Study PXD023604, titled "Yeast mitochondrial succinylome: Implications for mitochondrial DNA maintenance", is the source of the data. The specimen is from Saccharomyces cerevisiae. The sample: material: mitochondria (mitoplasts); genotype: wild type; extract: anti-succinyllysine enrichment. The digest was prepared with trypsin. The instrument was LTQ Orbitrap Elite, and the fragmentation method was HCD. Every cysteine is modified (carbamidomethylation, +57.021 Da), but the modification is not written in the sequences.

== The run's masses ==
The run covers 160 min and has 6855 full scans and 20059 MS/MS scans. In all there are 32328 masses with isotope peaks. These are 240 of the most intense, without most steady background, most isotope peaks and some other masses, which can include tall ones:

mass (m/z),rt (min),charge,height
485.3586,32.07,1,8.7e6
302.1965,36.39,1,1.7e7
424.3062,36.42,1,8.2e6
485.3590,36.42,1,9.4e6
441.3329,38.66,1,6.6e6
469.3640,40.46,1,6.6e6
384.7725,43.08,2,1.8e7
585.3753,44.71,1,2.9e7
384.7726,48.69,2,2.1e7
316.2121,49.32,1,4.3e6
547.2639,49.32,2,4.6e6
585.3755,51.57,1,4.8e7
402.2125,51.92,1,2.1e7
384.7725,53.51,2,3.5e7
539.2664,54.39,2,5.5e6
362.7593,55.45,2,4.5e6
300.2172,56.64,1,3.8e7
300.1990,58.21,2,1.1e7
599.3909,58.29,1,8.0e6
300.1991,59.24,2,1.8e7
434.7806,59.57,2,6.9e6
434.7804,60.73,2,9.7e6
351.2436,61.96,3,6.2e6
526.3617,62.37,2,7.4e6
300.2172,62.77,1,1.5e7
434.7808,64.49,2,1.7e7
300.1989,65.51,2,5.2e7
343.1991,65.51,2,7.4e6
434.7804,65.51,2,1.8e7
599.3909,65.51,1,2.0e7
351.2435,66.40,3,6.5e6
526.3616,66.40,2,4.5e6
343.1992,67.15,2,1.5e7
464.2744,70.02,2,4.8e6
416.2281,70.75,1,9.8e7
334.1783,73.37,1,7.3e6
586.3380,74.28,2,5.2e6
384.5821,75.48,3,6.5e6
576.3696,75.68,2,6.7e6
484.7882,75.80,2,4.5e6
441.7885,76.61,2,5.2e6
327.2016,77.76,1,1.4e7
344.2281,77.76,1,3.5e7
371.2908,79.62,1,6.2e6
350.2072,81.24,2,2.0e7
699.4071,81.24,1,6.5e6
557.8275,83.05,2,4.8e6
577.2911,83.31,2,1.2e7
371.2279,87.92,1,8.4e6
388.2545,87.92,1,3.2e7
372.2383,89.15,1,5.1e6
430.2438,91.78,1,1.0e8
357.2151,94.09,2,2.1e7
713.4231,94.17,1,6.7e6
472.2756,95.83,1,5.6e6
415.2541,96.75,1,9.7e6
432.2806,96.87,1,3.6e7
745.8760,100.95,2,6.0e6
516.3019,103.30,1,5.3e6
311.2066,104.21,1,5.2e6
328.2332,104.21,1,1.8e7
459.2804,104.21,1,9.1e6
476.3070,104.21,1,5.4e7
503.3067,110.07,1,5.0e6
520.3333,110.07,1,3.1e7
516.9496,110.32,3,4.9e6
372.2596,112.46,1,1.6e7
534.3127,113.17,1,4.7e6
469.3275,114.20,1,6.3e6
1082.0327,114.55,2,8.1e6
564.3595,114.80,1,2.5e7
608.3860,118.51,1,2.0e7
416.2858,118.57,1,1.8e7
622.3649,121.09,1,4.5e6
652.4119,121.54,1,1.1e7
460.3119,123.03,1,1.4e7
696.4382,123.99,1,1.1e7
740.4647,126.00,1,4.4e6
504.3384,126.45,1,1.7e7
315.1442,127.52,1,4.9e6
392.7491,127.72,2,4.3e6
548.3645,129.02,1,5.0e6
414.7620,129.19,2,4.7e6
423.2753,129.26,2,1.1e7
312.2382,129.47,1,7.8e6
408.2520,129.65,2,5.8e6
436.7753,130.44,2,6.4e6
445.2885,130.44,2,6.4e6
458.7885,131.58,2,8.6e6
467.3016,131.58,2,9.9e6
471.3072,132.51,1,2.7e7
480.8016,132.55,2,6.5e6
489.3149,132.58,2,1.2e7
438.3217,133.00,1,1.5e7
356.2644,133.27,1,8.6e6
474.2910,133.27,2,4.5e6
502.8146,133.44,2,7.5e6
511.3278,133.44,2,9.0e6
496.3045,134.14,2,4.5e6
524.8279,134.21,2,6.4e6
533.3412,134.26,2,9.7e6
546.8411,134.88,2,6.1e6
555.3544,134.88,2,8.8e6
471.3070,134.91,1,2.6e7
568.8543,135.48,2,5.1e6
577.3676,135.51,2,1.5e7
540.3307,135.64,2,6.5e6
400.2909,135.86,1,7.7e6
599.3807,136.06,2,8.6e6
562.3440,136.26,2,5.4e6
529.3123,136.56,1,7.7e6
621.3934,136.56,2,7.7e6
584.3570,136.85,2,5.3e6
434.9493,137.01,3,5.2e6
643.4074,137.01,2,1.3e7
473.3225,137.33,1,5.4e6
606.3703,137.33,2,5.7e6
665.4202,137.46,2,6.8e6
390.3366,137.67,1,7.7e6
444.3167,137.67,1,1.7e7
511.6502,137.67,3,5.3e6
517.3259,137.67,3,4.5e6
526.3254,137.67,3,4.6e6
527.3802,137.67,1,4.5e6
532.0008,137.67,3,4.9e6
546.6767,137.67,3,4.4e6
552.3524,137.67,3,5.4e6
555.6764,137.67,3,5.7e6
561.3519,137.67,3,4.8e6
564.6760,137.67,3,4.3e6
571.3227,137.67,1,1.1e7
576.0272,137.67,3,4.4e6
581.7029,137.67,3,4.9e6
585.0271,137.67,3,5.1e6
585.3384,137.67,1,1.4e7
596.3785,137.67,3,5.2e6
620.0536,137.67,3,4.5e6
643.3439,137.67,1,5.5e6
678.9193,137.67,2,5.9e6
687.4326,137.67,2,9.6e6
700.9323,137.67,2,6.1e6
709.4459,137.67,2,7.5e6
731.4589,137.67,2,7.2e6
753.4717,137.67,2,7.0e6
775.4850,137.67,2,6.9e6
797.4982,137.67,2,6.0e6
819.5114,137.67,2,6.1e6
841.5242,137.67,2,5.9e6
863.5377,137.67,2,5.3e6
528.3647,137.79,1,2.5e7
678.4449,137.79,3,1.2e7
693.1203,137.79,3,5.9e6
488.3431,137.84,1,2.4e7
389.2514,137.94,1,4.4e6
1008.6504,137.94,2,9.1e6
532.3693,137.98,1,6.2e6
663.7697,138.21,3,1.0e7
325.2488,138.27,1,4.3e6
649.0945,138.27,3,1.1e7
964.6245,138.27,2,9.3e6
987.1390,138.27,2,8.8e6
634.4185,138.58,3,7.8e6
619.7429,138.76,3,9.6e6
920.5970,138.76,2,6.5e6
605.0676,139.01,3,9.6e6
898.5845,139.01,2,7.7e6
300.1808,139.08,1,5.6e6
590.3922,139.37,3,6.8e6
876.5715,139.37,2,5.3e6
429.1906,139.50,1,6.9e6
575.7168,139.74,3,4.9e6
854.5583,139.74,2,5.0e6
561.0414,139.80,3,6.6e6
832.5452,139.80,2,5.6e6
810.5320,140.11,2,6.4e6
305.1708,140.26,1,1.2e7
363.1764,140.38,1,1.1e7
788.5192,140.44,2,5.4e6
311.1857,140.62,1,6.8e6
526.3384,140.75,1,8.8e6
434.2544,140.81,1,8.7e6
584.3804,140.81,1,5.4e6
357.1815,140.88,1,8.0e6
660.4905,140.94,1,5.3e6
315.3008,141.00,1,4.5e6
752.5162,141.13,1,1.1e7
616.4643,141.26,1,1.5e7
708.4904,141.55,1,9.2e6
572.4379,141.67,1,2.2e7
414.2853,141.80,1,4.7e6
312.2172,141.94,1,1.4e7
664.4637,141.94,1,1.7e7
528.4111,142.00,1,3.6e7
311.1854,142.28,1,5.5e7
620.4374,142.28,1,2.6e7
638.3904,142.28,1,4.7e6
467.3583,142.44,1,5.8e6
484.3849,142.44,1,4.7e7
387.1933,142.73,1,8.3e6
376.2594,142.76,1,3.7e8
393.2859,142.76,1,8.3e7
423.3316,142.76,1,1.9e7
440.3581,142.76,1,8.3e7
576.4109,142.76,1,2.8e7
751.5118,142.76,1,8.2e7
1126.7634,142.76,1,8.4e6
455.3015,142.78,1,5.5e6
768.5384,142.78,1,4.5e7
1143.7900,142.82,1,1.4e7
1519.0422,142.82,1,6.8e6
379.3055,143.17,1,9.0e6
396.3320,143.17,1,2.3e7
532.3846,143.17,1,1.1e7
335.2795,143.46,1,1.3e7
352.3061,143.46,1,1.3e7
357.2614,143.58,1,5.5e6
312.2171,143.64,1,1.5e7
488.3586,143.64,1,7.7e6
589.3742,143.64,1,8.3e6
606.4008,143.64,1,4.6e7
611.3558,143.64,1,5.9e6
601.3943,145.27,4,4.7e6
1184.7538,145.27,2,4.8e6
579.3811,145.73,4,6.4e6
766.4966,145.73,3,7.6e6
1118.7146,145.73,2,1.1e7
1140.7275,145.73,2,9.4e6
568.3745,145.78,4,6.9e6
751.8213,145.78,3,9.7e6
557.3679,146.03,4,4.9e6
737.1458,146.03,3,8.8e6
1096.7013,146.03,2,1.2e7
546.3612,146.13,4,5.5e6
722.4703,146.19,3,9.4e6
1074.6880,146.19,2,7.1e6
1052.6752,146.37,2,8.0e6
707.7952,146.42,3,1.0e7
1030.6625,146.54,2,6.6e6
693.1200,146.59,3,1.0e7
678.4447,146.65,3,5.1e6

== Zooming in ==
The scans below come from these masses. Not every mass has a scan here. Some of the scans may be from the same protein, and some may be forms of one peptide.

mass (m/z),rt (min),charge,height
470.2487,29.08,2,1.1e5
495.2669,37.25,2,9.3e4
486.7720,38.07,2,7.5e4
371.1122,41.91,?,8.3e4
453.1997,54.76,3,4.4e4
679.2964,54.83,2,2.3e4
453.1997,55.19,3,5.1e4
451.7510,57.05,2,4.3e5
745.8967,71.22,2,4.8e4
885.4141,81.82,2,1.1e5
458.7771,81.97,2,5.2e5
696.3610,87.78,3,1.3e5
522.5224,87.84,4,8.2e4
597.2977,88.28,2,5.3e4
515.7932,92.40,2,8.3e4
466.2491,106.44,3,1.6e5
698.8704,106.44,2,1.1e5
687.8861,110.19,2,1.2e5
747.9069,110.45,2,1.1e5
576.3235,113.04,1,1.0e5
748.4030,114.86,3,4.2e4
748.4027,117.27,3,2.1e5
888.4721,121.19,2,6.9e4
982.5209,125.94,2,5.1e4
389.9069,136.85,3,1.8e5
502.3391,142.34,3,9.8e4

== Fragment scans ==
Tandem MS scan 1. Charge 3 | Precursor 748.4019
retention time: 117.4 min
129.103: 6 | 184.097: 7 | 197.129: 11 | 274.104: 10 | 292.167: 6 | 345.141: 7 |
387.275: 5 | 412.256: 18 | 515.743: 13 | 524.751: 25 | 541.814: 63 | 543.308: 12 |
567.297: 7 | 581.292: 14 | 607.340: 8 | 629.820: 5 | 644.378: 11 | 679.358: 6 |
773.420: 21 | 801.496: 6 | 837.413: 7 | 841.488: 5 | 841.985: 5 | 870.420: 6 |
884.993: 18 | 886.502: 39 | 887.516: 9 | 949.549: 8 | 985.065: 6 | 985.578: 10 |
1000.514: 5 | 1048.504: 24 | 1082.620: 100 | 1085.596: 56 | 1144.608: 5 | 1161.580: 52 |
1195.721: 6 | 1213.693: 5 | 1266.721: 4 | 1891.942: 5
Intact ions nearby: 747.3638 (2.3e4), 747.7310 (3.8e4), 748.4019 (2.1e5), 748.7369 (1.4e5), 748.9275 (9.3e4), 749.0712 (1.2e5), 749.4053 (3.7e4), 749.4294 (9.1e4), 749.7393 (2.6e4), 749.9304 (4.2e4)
Marked peaks: 387.275 = y3 +LVR, 644.378 = y5 +QE, 773.420 = y6 +E, 886.502 = y7 +L, 985.578 = y8 +V, 1082.620 = y9 +P, 541.814 = y9++, 1195.721 = y10 +I, 292.167 = b2 +YK, 1048.504 = b8, 524.751 = b8++, 1161.580 = b9 +I, 581.292 = b9++, 629.820 = b10++ +P, 679.358 = b11++ +V, 515.743 = b8-H2O++, 197.129 = internal PV
First choice: YKDPQSTK(+100.02)IPVLEQELVR (prob. 0.90)
Source protein: Sphingolipid long chain base-responsive protein LSP1 (LSP1, Q12230)

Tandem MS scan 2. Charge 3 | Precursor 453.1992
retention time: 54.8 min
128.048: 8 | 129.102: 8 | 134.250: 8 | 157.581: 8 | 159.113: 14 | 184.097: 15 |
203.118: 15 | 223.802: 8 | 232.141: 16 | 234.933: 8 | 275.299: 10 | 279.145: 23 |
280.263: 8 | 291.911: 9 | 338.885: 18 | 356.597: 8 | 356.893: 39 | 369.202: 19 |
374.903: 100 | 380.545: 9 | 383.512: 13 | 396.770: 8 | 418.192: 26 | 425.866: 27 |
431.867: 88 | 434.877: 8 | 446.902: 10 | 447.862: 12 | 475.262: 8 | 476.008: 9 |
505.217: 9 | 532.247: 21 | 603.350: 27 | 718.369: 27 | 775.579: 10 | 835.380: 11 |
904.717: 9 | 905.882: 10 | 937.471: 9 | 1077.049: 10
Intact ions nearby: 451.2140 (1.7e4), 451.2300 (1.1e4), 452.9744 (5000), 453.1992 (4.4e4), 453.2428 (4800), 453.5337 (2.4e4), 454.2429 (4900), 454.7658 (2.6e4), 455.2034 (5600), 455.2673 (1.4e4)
Marked peaks: 232.141 = y2 +GR, 369.202 = y3 +H, 279.145 = y5++ +ST, 835.380 = y7 +YD, 418.192 = y7++, 532.247 = y8++ +K(+100.02), 505.217 = b3-H2O, 431.867 = p-CH4SO+++
First choice: M(+15.99)FK(+100.02)YDSTHGR (prob. 0.90)
Source protein: Glyceraldehyde-3-phosphate dehydrogenase 3 (TDH3, P00359) (or a close relative)

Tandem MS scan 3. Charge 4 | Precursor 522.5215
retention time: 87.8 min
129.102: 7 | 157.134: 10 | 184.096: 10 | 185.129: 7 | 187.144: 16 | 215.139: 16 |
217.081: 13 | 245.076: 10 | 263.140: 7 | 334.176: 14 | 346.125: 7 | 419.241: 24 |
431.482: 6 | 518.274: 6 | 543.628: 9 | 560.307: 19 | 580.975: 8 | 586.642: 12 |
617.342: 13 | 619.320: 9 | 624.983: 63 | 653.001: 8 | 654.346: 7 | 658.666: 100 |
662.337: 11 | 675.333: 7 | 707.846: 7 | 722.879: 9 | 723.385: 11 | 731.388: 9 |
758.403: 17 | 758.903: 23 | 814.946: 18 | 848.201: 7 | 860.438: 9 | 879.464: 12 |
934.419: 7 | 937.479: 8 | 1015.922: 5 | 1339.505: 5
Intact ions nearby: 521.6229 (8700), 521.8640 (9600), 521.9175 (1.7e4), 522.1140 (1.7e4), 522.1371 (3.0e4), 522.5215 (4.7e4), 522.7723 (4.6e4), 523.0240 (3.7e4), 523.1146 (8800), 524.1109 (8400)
Marked peaks: 560.307 = y5, 675.333 = y6 +D, 654.346 = y10++, 722.879 = y11++ +H, 758.403 = y12++ +A, 814.946 = y13++ +I, 543.628 = y13+++, 879.464 = y14++ +E, 586.642 = y14+++, 624.983 = y15+++ +D, 658.666 = y16+++ +T, 215.139 = b2 +IT, 129.102 = y1-H2O, 187.144 = a2, 518.274 = p-NH3++++, 157.134 = internal IA-CO, 185.129 = internal IA, 217.081 = internal TD, 245.076 = internal DE, 346.125 = internal TDE, 723.385 = y11++ 13C, 758.903 = y12++ 13C
First choice: ITDEIAHLKYK(+100.02)DPQSTK (prob. 0.50); else ITDEIAHLK(+100.02)YKDPQSTK (prob. 0.45)
Source protein: Sphingolipid long chain base-responsive protein LSP1 (LSP1, Q12230)

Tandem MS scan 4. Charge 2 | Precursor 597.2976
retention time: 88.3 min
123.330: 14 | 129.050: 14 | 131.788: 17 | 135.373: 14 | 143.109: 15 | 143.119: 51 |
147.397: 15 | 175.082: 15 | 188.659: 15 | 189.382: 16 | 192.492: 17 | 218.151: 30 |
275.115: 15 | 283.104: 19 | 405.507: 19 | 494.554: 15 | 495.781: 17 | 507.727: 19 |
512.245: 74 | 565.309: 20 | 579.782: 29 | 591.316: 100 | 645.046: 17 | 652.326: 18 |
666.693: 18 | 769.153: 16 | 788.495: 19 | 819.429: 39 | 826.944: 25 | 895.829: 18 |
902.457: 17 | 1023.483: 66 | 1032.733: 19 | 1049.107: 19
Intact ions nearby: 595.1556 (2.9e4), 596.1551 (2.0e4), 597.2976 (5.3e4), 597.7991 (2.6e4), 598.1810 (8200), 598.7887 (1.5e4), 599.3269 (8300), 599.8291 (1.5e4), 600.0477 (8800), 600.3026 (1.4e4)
Marked peaks: 218.151 = y2 +AK, 591.316 = y5 +PFE, 819.429 = y6 +K(+100.02), 1023.483 = y8 +GM(+15.99), 512.245 = y8++, 143.119 = a2
First choice: GLGM(+15.99)K(+100.02)PFEAK (prob. 0.40)
Source protein: Mitochondrial genome maintenance protein MGM101 (MGM101, P32787), if the peptide is right

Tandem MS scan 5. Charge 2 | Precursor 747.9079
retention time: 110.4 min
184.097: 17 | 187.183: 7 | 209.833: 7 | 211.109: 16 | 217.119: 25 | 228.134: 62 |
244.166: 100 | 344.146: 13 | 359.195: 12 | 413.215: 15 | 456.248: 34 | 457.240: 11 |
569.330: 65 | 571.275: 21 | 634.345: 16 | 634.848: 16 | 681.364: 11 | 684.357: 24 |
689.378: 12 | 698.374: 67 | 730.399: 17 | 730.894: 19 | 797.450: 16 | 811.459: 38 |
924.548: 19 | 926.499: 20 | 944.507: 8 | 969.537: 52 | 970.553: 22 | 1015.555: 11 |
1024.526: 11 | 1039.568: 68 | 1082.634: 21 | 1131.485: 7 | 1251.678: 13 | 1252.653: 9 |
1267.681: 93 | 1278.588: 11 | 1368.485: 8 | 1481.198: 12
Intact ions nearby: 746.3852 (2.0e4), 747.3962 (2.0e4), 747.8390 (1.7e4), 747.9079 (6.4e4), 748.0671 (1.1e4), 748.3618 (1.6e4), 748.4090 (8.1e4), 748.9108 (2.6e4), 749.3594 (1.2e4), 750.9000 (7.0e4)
Marked peaks: 244.166 = y2 +PK, 359.195 = y3 +D, 569.330 = y5 +PL, 698.374 = y6 +E, 811.459 = y7 +I, 924.548 = y8 +L, 1039.568 = y9 +D, 1267.681 = y10 +K(+100.02), 634.345 = y10++, 228.134 = b2 +VQ, 456.248 = b3 +K(+100.02), 571.275 = b4 +D, 684.357 = b5 +L, 797.450 = b6 +I, 926.499 = b7 +E, 689.378 = y11-H2O++, 211.109 = b2-NH3, 344.146 = internal K(+100.02)D, 634.848 = y10++ 13C
First choice: VQK(+100.02)DLIEPLDPK (prob. 0.99)
Source protein: Mitochondrial genome maintenance protein MGM101 (MGM101, P32787)

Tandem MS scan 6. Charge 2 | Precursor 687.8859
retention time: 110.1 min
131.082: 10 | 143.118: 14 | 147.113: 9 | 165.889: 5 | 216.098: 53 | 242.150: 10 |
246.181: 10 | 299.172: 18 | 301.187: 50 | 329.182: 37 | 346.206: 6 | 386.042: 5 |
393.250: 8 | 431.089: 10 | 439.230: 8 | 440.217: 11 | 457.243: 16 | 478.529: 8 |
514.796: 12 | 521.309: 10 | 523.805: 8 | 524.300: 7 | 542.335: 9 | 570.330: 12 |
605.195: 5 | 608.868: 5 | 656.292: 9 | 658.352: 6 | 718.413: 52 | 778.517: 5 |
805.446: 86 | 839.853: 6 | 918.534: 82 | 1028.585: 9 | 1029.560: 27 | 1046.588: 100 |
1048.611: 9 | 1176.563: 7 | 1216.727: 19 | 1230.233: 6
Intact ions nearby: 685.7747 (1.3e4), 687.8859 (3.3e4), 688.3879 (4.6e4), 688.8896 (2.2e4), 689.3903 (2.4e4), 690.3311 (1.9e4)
Marked peaks: 147.113 = y1 +K, 246.181 = y2 +V, 393.250 = y3 +F, 718.413 = y5 +PK(+100.02), 805.446 = y6 +S, 918.534 = y7 +L, 1046.588 = y8 +Q, 216.098 = b3 +SAG, 329.182 = b4 +I, 457.243 = b5 +Q, 570.330 = b6 +L, 1028.585 = y8-H2O, 1029.560 = y8-NH3, 514.796 = y8-H2O++, 439.230 = b5-H2O, 440.217 = b5-NH3, 131.082 = a2, 301.187 = a4, 242.150 = internal IQ, 299.172 = internal GIQ
First choice: SAGIQLSPK(+100.02)FVK (prob. 0.90)
Source protein: Glyceraldehyde-3-phosphate dehydrogenase 3 (TDH3, P00359) (or a close relative)

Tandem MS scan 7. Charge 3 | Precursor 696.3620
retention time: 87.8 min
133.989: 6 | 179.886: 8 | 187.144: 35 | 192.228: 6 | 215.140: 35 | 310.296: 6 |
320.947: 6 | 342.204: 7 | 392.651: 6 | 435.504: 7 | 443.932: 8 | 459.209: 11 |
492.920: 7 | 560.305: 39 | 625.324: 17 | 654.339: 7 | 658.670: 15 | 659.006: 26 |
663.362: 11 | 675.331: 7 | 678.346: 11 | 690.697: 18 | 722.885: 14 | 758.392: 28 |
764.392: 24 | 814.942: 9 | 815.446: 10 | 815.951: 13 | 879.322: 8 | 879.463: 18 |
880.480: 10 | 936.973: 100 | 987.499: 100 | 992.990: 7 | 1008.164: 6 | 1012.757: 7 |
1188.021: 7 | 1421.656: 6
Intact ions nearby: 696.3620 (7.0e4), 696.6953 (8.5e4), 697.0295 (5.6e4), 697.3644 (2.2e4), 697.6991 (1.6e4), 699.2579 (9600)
Marked peaks: 560.305 = y5, 675.331 = y6 +D, 654.339 = y10++, 722.885 = y11++ +H, 758.392 = y12++ +A, 814.942 = y13++ +I, 879.463 = y14++ +E, 936.973 = y15++ +D, 987.499 = y16++ +T, 658.670 = y16+++, 215.140 = b2 +IT, 459.209 = b4 +DE, 764.392 = b12++, 625.324 = b6-H2O, 187.144 = a2, 690.697 = p-NH3+++, 659.006 = y16+++ 13C, 815.446 = y13++ 13C, 815.951 = y13++ 13C2
First choice: ITDEIAHLKYK(+100.02)DPQSTK (prob. 0.55); else ITDEIAHLK(+100.02)YKDPQSTK (prob. 0.40)
Source protein: Sphingolipid long chain base-responsive protein LSP1 (LSP1, Q12230)

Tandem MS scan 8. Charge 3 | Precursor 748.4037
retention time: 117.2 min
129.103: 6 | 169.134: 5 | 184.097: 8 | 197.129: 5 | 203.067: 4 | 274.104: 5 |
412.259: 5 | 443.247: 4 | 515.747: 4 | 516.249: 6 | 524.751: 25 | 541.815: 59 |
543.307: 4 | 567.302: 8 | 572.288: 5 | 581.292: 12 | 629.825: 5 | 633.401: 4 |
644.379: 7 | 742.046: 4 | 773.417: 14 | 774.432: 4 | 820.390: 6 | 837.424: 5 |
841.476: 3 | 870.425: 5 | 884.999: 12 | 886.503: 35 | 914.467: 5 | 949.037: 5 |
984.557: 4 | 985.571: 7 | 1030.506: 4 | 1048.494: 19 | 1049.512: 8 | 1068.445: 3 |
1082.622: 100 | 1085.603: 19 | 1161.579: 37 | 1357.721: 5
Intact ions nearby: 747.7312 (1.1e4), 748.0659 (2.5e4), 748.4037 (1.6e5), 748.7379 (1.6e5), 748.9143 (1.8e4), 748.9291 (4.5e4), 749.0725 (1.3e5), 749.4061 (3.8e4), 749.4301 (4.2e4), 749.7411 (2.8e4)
Same precursor as scan 1 and at about the same time. Recurring here: that scan's b9++, b10++, y5, y6, y7, y8, y9 and y9++.
Marked peaks: 644.379 = y5, 773.417 = y6 +E, 886.503 = y7 +L, 985.571 = y8 +V, 1082.622 = y9 +P, 541.815 = y9++, 820.390 = b7, 1048.494 = b8 +K(+100.02), 524.751 = b8++, 1161.579 = b9 +I, 581.292 = b9++, 629.825 = b10++ +P, 1357.721 = b11 +V, 515.747 = b8-H2O++, 572.288 = b9-H2O++, 169.134 = internal PV-CO, 197.129 = internal PV, 443.247 = internal TK(+100.02)I
First choice: YKDPQSTK(+100.02)IPVLEQELVR (prob. 0.90)
Source protein: Sphingolipid long chain base-responsive protein LSP1 (LSP1, Q12230)

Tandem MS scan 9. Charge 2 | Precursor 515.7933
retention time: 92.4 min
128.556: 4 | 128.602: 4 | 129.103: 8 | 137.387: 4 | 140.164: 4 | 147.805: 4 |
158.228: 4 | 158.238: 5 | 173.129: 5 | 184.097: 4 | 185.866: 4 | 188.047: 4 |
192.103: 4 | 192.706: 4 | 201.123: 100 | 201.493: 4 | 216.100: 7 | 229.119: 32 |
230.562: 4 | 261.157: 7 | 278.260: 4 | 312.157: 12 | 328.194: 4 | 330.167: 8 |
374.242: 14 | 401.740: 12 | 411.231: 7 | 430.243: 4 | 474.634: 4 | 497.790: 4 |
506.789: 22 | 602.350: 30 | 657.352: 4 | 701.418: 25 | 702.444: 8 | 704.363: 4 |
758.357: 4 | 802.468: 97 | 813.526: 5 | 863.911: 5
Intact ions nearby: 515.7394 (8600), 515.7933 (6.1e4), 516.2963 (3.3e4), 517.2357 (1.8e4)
Marked peaks: 261.157 = y2 +NK, 374.242 = y3 +L, 602.350 = y4 +K(+100.02), 701.418 = y5 +V, 802.468 = y6 +T, 401.740 = y6++, 229.119 = b2 +DL, 330.167 = b3 +T, 657.352 = b5 +VK(+100.02), 129.103 = y1-H2O, 312.157 = b3-H2O, 411.231 = b4-H2O, 201.123 = a2, 506.789 = p-H2O++
First choice: DLTVK(+100.02)LNK (prob. 0.90)
Source protein: Glyceraldehyde-3-phosphate dehydrogenase 3 (TDH3, P00359) (or a close relative)

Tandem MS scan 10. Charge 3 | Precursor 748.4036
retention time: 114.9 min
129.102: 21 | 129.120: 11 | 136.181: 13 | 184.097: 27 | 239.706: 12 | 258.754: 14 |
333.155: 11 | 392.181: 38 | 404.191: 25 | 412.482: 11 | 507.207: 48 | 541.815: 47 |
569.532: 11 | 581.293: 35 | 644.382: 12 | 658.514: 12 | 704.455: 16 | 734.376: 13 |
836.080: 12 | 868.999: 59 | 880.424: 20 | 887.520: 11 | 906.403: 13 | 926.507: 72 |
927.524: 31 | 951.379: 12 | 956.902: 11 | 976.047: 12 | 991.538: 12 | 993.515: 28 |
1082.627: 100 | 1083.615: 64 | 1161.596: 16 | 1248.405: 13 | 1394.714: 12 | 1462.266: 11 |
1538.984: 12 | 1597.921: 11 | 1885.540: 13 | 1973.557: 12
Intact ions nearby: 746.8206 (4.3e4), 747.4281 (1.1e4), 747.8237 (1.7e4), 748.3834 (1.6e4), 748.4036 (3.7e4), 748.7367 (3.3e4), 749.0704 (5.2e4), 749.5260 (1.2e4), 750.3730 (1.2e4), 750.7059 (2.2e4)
The same precursor as scan 8, but 2 min earlier. A modification may sit on another residue here, which would move the fragments between the two sites. The peaks in common include that scan's b9, b9++, y5, y9 and y9++.
Marked peaks: 644.382 = y5, 1082.627 = y9, 541.815 = y9++, 868.999 = y15++, 926.507 = y16++ +D, 392.181 = b2 +YK(+100.02), 507.207 = b3 +D, 1161.596 = b9, 581.293 = b9++
First choice: YK(+100.02)DPQSTKIPVLEQELVR (prob. 0.60)
Source protein: Sphingolipid long chain base-responsive protein LSP1 (LSP1, Q12230), if the peptide is right

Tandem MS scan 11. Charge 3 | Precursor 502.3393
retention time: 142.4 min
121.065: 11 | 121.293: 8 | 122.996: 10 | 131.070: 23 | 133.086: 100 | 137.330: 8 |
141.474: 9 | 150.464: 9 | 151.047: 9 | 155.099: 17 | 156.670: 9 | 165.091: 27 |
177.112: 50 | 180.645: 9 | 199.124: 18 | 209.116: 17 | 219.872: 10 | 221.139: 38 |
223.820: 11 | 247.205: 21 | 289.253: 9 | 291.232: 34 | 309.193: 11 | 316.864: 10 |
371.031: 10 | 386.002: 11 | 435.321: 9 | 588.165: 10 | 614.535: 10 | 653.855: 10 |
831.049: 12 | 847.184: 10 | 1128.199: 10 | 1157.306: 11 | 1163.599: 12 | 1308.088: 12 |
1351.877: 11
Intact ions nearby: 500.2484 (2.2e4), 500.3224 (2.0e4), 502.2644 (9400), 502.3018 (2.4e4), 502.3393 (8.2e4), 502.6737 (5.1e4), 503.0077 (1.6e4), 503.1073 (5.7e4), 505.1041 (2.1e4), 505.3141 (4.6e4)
Marked peaks: none
First choice: unknown

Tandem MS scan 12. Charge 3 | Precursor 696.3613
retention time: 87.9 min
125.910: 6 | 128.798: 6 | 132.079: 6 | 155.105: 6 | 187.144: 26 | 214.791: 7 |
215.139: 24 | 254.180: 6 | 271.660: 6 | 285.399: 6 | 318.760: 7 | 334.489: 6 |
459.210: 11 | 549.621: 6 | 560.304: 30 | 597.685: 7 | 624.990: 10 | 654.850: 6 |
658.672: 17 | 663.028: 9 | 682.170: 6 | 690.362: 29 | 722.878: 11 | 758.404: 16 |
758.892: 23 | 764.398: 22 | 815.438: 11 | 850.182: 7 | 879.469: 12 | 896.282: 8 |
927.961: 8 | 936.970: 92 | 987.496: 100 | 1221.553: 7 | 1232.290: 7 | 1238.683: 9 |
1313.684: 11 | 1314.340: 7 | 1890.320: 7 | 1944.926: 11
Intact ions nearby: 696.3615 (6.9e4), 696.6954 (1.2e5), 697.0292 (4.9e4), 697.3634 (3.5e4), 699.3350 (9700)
Marked peaks: 560.304 = y5, 722.878 = y11++, 758.404 = y12++ +A, 879.469 = y14++ +EI, 936.970 = y15++ +D, 624.990 = y15+++, 987.496 = y16++ +T, 658.672 = y16+++, 215.139 = b2 +IT, 459.210 = b4 +DE, 764.398 = b12++, 927.961 = y15-H2O++, 187.144 = a2, 690.362 = p-H2O+++
First choice: ITDEIAHLKYK(+100.02)DPQSTK (prob. 0.60); else ITDEIAHLK(+100.02)YKDPQSTK (prob. 0.25)
Source protein: Sphingolipid long chain base-responsive protein LSP1 (LSP1, Q12230)

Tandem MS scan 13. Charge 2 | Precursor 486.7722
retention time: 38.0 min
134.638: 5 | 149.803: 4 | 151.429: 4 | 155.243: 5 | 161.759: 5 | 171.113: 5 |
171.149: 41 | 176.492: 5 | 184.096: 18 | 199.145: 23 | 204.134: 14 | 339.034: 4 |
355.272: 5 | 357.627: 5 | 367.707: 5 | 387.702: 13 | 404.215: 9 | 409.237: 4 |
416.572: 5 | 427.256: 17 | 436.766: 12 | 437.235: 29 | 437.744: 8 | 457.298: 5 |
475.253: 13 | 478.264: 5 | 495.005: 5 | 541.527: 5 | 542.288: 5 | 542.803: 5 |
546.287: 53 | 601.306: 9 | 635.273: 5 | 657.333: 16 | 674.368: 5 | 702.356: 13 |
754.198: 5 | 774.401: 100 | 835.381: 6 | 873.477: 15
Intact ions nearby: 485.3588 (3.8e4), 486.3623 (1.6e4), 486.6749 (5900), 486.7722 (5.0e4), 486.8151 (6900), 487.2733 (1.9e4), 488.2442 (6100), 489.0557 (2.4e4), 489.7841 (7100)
Marked peaks: 204.134 = y2 +GK, 404.215 = y4 +AE, 475.253 = y5 +A, 546.287 = y6 +A, 774.401 = y7 +K(+100.02), 387.702 = y7++, 873.477 = y8 +V, 437.235 = y8++, 199.145 = b2 +VV, 427.256 = b3 +K(+100.02), 171.149 = a2, 478.264 = p-NH3++
First choice: VVK(+100.02)AAAEGK (prob. 0.99)
Source protein: Glyceraldehyde-3-phosphate dehydrogenase 3 (TDH3, P00359) (or a close relative)

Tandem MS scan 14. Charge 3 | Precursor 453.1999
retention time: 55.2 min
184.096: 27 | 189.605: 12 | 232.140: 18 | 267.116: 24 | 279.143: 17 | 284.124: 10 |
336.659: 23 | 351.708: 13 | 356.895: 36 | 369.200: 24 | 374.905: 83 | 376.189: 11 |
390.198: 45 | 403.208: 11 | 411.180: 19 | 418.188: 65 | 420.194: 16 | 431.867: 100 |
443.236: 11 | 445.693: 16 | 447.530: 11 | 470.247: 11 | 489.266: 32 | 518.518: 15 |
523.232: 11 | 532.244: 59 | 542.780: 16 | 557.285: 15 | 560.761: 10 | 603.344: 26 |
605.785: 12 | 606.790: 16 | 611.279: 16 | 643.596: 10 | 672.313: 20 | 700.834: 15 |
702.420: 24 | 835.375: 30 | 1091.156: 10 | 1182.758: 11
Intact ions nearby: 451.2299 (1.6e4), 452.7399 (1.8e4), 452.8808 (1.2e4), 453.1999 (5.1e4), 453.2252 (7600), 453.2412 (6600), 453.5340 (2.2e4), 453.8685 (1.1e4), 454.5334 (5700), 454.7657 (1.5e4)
The same precursor as scan 2 and at about the same time. Shared peaks include that scan's y2, y3, y5++, y7, y7++ and y8++.
Marked peaks: 232.140 = y2 +GR, 369.200 = y3 +H, 470.247 = y4 +T, 557.285 = y5 +S, 279.143 = y5++, 672.313 = y6 +D, 336.659 = y6++, 835.375 = y7 +Y, 418.188 = y7++, 532.244 = y8++ +K(+100.02), 605.785 = y9++ +F, 523.232 = b3 +M(+15.99)FK(+100.02), 267.116 = a2, 431.867 = p-CH4SO+++, 447.530 = p-NH3+++
First choice: M(+15.99)FK(+100.02)YDSTHGR (prob. 0.90)
Source protein: Glyceraldehyde-3-phosphate dehydrogenase 3 (TDH3, P00359) (or a close relative)

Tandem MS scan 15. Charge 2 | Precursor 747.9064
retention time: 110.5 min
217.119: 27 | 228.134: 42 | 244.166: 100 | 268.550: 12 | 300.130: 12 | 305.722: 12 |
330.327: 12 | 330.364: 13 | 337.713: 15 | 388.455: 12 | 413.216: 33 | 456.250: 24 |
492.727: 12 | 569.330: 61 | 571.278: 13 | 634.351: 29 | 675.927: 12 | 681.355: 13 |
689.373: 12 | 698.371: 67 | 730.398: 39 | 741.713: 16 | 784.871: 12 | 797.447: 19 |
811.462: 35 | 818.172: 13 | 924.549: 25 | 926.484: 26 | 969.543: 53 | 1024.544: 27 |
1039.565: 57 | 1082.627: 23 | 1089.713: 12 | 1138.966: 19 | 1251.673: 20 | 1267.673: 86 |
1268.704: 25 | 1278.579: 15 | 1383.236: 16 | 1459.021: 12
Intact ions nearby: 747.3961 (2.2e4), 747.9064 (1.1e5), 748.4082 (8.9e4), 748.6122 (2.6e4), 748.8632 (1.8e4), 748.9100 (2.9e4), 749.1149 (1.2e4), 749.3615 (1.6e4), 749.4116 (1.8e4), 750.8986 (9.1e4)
Same precursor as scan 5 and at about the same time. The peaks in common include scan 5's y2, y5, y6, y7, y8, y9, y10 and y10++.
Marked peaks: 244.166 = y2 +PK, 569.330 = y5 +PLD, 698.371 = y6 +E, 811.462 = y7 +I, 924.549 = y8 +L, 1039.565 = y9 +D, 1267.673 = y10 +K(+100.02), 634.351 = y10++, 228.134 = b2 +VQ, 456.250 = b3 +K(+100.02), 571.278 = b4 +D, 797.447 = b6 +LI, 926.484 = b7 +E, 681.355 = y6-NH3, 689.373 = y11-H2O++
First choice: VQK(+100.02)DLIEPLDPK (prob. 0.99)
Source protein: Mitochondrial genome maintenance protein MGM101 (MGM101, P32787)

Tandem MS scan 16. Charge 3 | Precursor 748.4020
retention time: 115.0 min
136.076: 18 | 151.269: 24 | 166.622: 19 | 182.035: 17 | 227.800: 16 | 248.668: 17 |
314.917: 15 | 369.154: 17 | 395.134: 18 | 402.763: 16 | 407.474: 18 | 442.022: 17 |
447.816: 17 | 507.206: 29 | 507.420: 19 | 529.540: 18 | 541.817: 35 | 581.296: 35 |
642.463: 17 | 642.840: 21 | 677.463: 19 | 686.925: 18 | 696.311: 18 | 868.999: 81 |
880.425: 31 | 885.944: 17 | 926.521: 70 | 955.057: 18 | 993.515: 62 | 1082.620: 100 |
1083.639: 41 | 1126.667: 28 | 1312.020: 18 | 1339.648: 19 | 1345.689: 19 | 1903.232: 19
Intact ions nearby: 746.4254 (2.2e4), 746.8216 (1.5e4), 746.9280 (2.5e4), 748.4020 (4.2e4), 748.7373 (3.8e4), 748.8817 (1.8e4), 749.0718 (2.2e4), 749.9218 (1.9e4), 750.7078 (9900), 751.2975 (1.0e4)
The same precursor as scan 1, but 2 min earlier. A modification may sit on another residue here, which would move the fragments between the two sites. Recurring here: that scan's b9++, y9 and y9++.
Marked peaks: 1082.620 = y9, 541.817 = y9++, 868.999 = y15++, 926.521 = y16++ +D, 507.206 = b3 +YK(+100.02)D, 581.296 = b9++, 136.076 = imm Y
First choice: YK(+100.02)DPQSTKIPVLEQELVR (prob. 0.60)
Source protein: Sphingolipid long chain base-responsive protein LSP1 (LSP1, Q12230), if the peptide is right

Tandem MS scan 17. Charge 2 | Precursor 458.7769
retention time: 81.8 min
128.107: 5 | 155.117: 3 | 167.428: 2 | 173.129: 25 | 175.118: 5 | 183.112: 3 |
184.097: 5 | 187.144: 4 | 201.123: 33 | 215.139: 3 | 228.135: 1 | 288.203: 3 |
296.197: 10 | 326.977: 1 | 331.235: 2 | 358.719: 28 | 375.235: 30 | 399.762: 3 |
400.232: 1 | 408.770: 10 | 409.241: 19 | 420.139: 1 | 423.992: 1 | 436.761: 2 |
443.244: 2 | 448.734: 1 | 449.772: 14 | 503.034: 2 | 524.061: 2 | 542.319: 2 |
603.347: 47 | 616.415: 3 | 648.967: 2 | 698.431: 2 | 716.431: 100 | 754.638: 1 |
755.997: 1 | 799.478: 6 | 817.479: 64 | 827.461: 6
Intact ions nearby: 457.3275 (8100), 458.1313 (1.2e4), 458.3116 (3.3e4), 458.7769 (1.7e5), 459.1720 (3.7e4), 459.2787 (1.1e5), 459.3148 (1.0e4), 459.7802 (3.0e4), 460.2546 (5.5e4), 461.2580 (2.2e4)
Marked peaks: 175.118 = y1 +R, 288.203 = y2 +I, 375.235 = y3 +S, 603.347 = y4 +K(+100.02), 716.431 = y5 +L, 358.719 = y5++, 817.479 = y6 +T, 409.241 = y6++, 201.123 = b2 +VT, 542.319 = b4 +LK(+100.02), 183.112 = b2-H2O, 296.197 = b3-H2O, 173.129 = a2, 449.772 = p-H2O++, 187.144 = internal TL-CO, 215.139 = internal TL
First choice: VTLK(+100.02)SIR (prob. 0.99)
Source protein: Sphingolipid long chain base-responsive protein LSP1 (LSP1, Q12230)

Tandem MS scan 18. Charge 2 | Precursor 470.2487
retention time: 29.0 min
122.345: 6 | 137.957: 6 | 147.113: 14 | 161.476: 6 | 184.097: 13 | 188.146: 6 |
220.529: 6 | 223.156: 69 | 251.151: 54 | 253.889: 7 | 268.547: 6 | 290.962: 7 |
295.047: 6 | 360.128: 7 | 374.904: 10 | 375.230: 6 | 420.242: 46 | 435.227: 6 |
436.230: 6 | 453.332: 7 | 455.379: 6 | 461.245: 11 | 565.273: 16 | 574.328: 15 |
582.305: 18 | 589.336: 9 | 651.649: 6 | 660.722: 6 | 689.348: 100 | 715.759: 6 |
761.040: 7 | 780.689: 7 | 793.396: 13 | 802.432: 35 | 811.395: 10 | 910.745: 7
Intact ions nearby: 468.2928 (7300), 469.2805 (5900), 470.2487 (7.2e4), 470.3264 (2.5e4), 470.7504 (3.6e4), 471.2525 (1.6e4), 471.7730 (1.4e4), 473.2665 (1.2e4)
Marked peaks: 147.113 = y1 +K, 375.230 = y2 +K(+100.02), 574.328 = y5 +AGA, 689.348 = y6 +D, 802.432 = y7 +I, 251.151 = b2 +HI, 565.273 = b6, 793.396 = b7 +K(+100.02), 223.156 = a2, 461.245 = p-H2O++
First choice: HIDAGAK(+100.02)K (prob. 0.98)
Source protein: Glyceraldehyde-3-phosphate dehydrogenase 3 (TDH3, P00359) (or a close relative)

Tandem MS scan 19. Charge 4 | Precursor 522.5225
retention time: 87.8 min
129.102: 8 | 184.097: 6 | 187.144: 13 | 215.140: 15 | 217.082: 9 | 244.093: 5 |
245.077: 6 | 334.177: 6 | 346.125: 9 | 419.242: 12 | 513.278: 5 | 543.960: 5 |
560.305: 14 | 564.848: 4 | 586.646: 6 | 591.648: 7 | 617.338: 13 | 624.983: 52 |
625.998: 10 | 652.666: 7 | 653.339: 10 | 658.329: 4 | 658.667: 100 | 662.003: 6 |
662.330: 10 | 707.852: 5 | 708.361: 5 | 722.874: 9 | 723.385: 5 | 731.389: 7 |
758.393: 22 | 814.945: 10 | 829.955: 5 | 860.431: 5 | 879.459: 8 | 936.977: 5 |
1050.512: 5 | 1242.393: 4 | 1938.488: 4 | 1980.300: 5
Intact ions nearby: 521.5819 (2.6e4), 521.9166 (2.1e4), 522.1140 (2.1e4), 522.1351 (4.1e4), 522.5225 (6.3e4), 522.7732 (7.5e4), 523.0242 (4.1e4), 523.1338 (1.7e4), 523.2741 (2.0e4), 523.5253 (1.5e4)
Marked peaks: 560.305 = y5, 722.874 = y11++, 758.393 = y12++ +A, 814.945 = y13++ +I, 879.459 = y14++ +E, 586.646 = y14+++, 936.977 = y15++ +D, 624.983 = y15+++, 658.667 = y16+++ +T, 215.140 = b2 +IT, 129.102 = y1-H2O, 187.144 = a2, 217.082 = internal TD, 245.077 = internal DE, 346.125 = internal TDE
First choice: ITDEIAHLKYK(+100.02)DPQSTK (prob. 0.60); else ITDEIAHLK(+100.02)YKDPQSTK (prob. 0.30)
Source protein: Sphingolipid long chain base-responsive protein LSP1 (LSP1, Q12230)

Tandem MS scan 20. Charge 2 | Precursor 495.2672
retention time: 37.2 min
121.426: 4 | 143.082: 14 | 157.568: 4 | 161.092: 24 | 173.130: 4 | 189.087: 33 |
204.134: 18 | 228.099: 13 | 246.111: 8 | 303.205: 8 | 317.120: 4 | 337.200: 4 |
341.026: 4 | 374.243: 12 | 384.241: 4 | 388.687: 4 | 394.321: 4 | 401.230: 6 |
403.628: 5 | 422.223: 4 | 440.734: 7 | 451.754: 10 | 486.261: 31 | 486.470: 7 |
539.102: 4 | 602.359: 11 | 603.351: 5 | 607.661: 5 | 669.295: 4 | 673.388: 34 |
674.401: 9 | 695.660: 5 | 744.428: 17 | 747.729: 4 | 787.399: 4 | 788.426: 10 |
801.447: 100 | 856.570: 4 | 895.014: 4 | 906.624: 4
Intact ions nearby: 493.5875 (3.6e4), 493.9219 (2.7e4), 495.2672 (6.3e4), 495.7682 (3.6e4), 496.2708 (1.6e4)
Marked peaks: 204.134 = y2 +GK, 303.205 = y3 +V, 374.243 = y4 +A, 602.359 = y5 +K(+100.02), 673.388 = y6 +A, 337.200 = y6++, 744.428 = y7 +A, 801.447 = y8 +G, 401.230 = y8++, 451.754 = y9++ +T, 189.087 = b2 +ST, 246.111 = b3 +G, 422.223 = b9++, 228.099 = b3-H2O, 161.092 = a2, 486.261 = p-H2O++, 143.082 = internal AA
First choice: STGAAK(+100.02)AVGK (prob. 0.90)
Source protein: Glyceraldehyde-3-phosphate dehydrogenase 3 (TDH3, P00359) (or a close relative)

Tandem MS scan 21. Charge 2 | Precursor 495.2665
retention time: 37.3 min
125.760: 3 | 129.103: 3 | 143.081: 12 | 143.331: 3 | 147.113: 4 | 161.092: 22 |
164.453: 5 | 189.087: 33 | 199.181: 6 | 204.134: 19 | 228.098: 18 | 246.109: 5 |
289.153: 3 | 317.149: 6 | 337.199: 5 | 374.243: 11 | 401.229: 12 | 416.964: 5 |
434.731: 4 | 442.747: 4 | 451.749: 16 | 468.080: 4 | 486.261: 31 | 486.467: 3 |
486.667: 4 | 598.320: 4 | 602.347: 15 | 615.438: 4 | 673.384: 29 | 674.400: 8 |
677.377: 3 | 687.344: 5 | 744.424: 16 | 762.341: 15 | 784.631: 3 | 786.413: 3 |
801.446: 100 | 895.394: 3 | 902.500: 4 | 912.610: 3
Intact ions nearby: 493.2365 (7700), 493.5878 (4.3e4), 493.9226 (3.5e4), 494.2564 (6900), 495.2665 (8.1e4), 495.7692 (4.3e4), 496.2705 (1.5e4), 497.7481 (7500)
Same precursor as scan 20 and at about the same time. Recurring here: scan 20's y4, y5, y6, y6++, y7, y8, y8++ and y9++.
Marked peaks: 147.113 = y1 +K, 204.134 = y2 +G, 374.243 = y4 +AV, 602.347 = y5 +K(+100.02), 673.384 = y6 +A, 337.199 = y6++, 744.424 = y7 +A, 801.446 = y8 +G, 401.229 = y8++, 902.500 = y9 +T, 451.749 = y9++, 189.087 = b2 +ST, 246.109 = b3 +G, 317.149 = b4 +A, 687.344 = b7 +AK(+100.02)A, 786.413 = b8 +V, 129.103 = y1-H2O, 442.747 = y9-H2O++, 228.098 = b3-H2O, 161.092 = a2, 289.153 = a4, 486.261 = p-H2O++, 143.081 = internal AA
First choice: STGAAK(+100.02)AVGK (prob. 0.90)
Source protein: Glyceraldehyde-3-phosphate dehydrogenase 3 (TDH3, P00359) (or a close relative)

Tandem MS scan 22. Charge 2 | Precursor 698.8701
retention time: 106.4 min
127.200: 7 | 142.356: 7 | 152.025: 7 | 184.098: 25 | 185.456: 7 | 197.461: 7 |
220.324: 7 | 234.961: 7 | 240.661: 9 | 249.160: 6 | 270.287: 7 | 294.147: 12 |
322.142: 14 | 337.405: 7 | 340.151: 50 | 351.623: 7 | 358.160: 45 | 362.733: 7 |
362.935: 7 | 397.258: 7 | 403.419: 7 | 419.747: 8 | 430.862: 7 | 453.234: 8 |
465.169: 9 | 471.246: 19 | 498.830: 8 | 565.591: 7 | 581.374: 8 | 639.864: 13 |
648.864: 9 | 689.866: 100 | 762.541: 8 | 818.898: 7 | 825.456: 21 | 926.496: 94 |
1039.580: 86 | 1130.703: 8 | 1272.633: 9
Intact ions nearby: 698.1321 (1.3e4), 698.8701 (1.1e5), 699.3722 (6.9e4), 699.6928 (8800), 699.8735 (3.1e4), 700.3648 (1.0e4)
Marked peaks: 397.258 = y3 +HLK, 581.374 = y5 +IA, 825.456 = y7 +DE, 926.496 = y8 +T, 1039.580 = y9 +I, 358.160 = b2 +EK(+100.02), 471.246 = b3 +I, 340.151 = b2-H2O, 453.234 = b3-H2O, 689.866 = p-H2O++
First choice: EK(+100.02)ITDEIAHLK (prob. 0.99)
Source protein: Sphingolipid long chain base-responsive protein LSP1 (LSP1, Q12230)

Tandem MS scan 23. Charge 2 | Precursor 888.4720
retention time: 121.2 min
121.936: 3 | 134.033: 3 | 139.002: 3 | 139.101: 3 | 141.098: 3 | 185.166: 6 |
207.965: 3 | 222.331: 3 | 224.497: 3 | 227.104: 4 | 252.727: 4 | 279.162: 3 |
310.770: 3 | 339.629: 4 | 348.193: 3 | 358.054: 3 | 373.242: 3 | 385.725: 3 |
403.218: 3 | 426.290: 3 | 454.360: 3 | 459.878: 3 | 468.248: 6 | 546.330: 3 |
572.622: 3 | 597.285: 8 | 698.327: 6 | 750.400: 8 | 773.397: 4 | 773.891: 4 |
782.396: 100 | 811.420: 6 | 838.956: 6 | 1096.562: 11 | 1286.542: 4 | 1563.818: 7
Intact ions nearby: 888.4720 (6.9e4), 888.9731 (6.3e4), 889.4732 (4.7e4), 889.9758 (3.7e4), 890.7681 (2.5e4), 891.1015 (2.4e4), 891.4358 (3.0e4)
Marked peaks: 597.285 = y5, 698.327 = y6 +T, 811.420 = y7 +L, 1096.562 = y9 +GK(+100.02), 1563.818 = y13, 782.396 = y13++, 838.956 = y14++ +L, 750.400 = y13-CH4SO++, 773.397 = y13-H2O++, 773.891 = y13-NH3++, 185.166 = a2, 227.104 = internal PE, 468.248 = internal PELQ
First choice: VLPELQGK(+100.02)LTGM(+15.99)AFR (prob. 0.90)
Source protein: Glyceraldehyde-3-phosphate dehydrogenase 3 (TDH3, P00359) (or a close relative)

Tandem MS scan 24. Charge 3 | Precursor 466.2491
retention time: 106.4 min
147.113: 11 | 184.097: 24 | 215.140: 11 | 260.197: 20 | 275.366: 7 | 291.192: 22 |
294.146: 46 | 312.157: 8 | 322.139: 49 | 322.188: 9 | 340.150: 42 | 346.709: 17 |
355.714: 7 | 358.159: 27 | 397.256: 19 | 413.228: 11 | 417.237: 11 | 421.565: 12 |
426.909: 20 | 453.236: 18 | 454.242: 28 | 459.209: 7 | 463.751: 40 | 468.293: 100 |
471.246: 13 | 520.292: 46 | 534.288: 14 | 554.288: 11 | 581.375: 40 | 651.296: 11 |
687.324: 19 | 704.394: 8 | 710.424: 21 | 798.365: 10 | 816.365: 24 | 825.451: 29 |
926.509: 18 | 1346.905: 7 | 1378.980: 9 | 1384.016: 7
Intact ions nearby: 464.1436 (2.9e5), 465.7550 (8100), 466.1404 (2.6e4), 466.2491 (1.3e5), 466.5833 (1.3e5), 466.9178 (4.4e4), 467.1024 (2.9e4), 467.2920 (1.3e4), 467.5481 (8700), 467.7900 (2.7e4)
The same neutral mass as scan 22, in a different charge state and at about the same time. The peaks in common include that scan's b2, b3, y3, y5 and y7.
Marked peaks: 147.113 = y1 +K, 260.197 = y2 +L, 397.256 = y3 +H, 468.293 = y4 +A, 581.375 = y5 +I, 291.192 = y5++, 710.424 = y6 +E, 355.714 = y6++, 825.451 = y7 +D, 413.228 = y7++, 463.751 = y8++ +T, 520.292 = y9++ +I, 358.159 = b2 +EK(+100.02), 471.246 = b3 +I, 687.324 = b5 +TD, 816.365 = b6 +E, 346.709 = y6-H2O++, 340.150 = b2-H2O, 453.236 = b3-H2O, 554.288 = b4-H2O, 215.140 = internal IT, 322.188 = internal IAH, 459.209 = internal ITDE
First choice: EK(+100.02)ITDEIAHLK (prob. 0.99)
Source protein: Sphingolipid long chain base-responsive protein LSP1 (LSP1, Q12230)

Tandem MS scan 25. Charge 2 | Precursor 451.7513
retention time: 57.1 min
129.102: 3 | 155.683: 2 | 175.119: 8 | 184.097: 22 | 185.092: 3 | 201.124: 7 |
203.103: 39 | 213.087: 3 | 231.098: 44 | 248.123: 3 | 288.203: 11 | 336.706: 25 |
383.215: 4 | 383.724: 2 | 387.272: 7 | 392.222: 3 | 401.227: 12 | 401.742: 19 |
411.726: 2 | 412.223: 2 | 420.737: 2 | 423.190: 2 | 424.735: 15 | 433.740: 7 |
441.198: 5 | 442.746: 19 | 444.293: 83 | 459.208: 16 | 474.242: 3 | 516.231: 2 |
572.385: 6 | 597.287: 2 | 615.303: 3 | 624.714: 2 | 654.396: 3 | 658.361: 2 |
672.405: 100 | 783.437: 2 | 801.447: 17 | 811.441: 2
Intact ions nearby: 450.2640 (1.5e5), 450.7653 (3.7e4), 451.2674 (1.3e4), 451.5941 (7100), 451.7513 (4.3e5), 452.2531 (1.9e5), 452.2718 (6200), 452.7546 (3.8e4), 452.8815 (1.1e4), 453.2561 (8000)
Marked peaks: 175.119 = y1 +R, 288.203 = y2 +L, 387.272 = y3 +V, 444.293 = y4 +G, 672.405 = y5 +K(+100.02), 336.706 = y5++, 801.447 = y6 +E, 401.227 = y6++, 231.098 = b2 +TE, 459.208 = b3 +K(+100.02), 516.231 = b4 +G, 615.303 = b5 +V, 783.437 = y6-H2O, 392.222 = y6-H2O++, 213.087 = b2-H2O, 441.198 = b3-H2O, 597.287 = b5-H2O, 203.103 = a2, 442.746 = p-H2O++
First choice: TEK(+100.02)GVLR (prob. 0.99)
Source protein: Sphingolipid long chain base-responsive protein LSP1 (LSP1, Q12230)

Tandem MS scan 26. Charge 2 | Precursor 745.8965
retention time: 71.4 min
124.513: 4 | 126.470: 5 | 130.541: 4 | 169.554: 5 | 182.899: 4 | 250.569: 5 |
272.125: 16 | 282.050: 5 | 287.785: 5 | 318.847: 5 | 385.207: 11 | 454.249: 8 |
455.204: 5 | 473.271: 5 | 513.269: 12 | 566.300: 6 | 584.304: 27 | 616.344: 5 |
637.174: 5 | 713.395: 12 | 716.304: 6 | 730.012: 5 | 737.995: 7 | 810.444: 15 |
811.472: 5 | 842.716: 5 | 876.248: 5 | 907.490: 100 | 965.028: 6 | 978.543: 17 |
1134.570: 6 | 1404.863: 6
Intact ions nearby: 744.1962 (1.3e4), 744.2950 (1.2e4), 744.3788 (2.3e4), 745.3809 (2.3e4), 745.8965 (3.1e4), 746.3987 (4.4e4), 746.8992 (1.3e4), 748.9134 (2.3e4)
Marked peaks: 713.395 = y7, 810.444 = y8 +P, 907.490 = y9 +P, 454.249 = y9++, 978.543 = y10 +A, 272.125 = b3 +AAE, 385.207 = b4 +L, 513.269 = b5 +Q, 584.304 = b6 +A, 566.300 = b6-H2O
First choice: AAELQAPPPPPSSTK (prob. 0.90)
Source protein: Sphingolipid long chain base-responsive protein LSP1 (LSP1, Q12230)

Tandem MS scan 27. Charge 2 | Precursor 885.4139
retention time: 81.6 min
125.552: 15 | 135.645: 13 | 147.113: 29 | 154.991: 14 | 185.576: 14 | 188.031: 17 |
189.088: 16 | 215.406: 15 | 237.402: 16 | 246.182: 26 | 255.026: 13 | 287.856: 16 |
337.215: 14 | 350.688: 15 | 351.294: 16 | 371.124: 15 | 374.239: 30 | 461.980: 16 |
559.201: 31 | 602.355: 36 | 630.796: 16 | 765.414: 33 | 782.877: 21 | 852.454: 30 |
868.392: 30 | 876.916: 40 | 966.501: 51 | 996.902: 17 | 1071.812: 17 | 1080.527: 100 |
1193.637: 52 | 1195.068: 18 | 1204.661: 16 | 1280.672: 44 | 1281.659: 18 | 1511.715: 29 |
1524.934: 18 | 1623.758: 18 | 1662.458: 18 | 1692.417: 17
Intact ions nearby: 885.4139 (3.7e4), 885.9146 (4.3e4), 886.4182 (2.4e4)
Marked peaks: 147.113 = y1 +K, 246.182 = y2 +V, 374.239 = y3 +Q, 602.355 = y4 +K(+100.02), 765.414 = y5 +Y, 852.454 = y6 +S, 966.501 = y7 +N, 1080.527 = y8 +N, 1193.637 = y9 +L, 1280.672 = y10 +S, 189.088 = b2 +ST, 559.201 = b6-H2O, 876.916 = p-NH3++
First choice: STADDSLNNSYK(+100.02)QVK (prob. 0.99)
Source protein: Mitochondrial genome maintenance protein MGM101 (MGM101, P32787)

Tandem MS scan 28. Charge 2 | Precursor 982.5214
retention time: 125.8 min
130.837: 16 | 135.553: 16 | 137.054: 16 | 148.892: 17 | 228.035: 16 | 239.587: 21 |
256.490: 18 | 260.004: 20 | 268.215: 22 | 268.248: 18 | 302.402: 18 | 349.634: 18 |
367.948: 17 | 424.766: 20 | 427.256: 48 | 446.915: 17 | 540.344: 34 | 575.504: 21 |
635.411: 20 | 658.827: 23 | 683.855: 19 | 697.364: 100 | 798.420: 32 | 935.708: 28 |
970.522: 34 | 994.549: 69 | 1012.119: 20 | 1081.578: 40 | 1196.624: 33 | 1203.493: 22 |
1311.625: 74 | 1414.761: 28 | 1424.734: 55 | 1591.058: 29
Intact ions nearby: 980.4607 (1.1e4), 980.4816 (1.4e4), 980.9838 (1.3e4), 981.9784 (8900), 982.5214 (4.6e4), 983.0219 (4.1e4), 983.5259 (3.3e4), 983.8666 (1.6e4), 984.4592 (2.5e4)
Marked peaks: 697.364 = y7, 798.420 = y8 +T, 994.549 = y10 +PV, 1081.578 = y11 +S, 1196.624 = y12 +D, 1311.625 = y13 +D, 1424.734 = y14 +L, 427.256 = b4, 540.344 = b5 +L, 970.522 = b9, 635.411 = b6-H2O
First choice: ALLELLDDSPVTPGEARPA (prob. 0.90)
Source protein: Sphingolipid long chain base-responsive protein LSP1 (LSP1, Q12230)

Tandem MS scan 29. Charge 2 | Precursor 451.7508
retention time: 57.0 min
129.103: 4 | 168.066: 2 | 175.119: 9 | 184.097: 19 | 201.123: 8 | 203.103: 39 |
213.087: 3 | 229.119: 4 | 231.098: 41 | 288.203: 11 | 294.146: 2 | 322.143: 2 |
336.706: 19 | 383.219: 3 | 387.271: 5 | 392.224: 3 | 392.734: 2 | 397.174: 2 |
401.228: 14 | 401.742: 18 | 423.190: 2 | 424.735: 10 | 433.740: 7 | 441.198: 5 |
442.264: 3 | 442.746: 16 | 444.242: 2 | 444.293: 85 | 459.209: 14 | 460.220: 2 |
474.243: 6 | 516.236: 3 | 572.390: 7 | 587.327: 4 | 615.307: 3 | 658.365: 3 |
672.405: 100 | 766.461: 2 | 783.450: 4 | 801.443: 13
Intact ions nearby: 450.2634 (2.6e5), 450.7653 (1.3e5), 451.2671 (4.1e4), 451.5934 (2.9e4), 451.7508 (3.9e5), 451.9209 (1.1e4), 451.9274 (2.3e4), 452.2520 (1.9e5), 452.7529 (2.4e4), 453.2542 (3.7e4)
The same precursor as scan 25 and at about the same time. Recurring here: scan 25's y1, y2, y3, y4, y5, y5++, y6 and y6++.
Marked peaks: 175.119 = y1 +R, 288.203 = y2 +L, 387.271 = y3 +V, 444.293 = y4 +G, 672.405 = y5 +K(+100.02), 336.706 = y5++, 801.443 = y6 +E, 401.228 = y6++, 231.098 = b2 +TE, 459.209 = b3 +K(+100.02), 516.236 = b4 +G, 392.224 = y6-H2O++, 213.087 = b2-H2O, 441.198 = b3-H2O, 203.103 = a2, 442.746 = p-H2O++
First choice: TEK(+100.02)GVLR (prob. 0.99)
Source protein: Sphingolipid long chain base-responsive protein LSP1 (LSP1, Q12230)

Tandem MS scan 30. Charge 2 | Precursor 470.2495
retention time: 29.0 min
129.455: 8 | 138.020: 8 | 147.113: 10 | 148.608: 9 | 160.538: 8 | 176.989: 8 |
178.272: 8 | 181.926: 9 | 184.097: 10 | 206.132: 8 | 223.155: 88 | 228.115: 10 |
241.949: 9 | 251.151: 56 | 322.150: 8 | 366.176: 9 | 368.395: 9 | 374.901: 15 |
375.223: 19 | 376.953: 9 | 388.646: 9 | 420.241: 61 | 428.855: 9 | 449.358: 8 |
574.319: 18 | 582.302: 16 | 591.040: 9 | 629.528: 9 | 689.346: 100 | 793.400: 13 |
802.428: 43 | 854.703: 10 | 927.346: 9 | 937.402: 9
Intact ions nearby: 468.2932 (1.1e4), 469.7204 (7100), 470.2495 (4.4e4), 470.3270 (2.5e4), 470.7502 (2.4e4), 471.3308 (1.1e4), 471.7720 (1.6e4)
The same precursor as scan 18 and at about the same time. Shared peaks include that scan's b2, y1, y2, y5, y6 and y7.
Marked peaks: 147.113 = y1 +K, 375.223 = y2 +K(+100.02), 574.319 = y5 +AGA, 689.346 = y6 +D, 802.428 = y7 +I, 251.151 = b2 +HI, 366.176 = b3 +D, 223.155 = a2
First choice: HIDAGAK(+100.02)K (prob. 0.95); else HIDAGAKK(+100.02) (prob. 0.05)
Source protein: Glyceraldehyde-3-phosphate dehydrogenase 3 (TDH3, P00359) (or a close relative)

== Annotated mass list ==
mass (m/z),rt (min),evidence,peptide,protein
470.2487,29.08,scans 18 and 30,HIDAGAK(+100.02)K,TDH3 (or a close relative)
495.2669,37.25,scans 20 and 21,STGAAK(+100.02)AVGK,TDH3 (or a close relative)
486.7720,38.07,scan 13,VVK(+100.02)AAAEGK,TDH3 (or a close relative)
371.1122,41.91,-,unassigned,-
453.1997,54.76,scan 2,M(+15.99)FK(+100.02)YDSTHGR,TDH3 (or a close relative)
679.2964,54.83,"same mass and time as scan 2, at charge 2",M(+15.99)FK(+100.02)YDSTHGR,TDH3 (or a close relative)
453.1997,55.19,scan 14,M(+15.99)FK(+100.02)YDSTHGR,TDH3 (or a close relative)
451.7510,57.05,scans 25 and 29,TEK(+100.02)GVLR,LSP1
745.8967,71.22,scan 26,AAELQAPPPPPSSTK,LSP1
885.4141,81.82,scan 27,STADDSLNNSYK(+100.02)QVK,MGM101
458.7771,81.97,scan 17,VTLK(+100.02)SIR,LSP1
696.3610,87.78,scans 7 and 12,ITDEIAHLKYK(+100.02)DPQSTK (site uncertain),LSP1
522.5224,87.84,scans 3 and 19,ITDEIAHLKYK(+100.02)DPQSTK (site uncertain),LSP1
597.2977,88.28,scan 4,GLGM(+15.99)K(+100.02)PFEAK (only a guess),"MGM101, if the peptide is right"
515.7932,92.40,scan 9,DLTVK(+100.02)LNK,TDH3 (or a close relative)
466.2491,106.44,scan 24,EK(+100.02)ITDEIAHLK,LSP1
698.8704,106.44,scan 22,EK(+100.02)ITDEIAHLK,LSP1
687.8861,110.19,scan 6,SAGIQLSPK(+100.02)FVK,TDH3 (or a close relative)
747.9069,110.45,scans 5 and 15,VQK(+100.02)DLIEPLDPK,MGM101
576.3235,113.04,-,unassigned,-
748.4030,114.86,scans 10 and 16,YK(+100.02)DPQSTKIPVLEQELVR (uncertain),"LSP1, if the peptide is right"
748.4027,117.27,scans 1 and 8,YKDPQSTK(+100.02)IPVLEQELVR,LSP1
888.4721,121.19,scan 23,VLPELQGK(+100.02)LTGM(+15.99)AFR,TDH3 (or a close relative)
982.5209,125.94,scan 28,ALLELLDDSPVTPGEARPA,LSP1
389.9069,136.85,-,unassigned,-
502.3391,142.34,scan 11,unassigned,-

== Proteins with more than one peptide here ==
- Scans 1, 3, 7, 8, 12, 17, 19, 22, 24, 25, 26, 28 and 29: 7 peptides of Sphingolipid long chain base-responsive protein LSP1 (LSP1, Q12230). These scans cover residues 15-29, 64-70, 127-133, 147-175 and 222-240 of its 341 residues. Scans 10 and 16 may belong here too.
- Scans 2, 6, 9, 13, 14, 18, 20, 21, 23 and 30: 7 peptides of Glyceraldehyde-3-phosphate dehydrogenase 3 (TDH3, P00359). These scans cover residues 44-53, 109-116, 208-232, 242-249, 259-267 and 296-307 of its 332 residues. Each could also come from a close relative.
- Scans 5, 15 and 27: 2 peptides of Mitochondrial genome maintenance protein MGM101 (MGM101, P32787). These scans cover residues 82-96 and 117-128 of its 269 residues. Scan 4 may belong here too.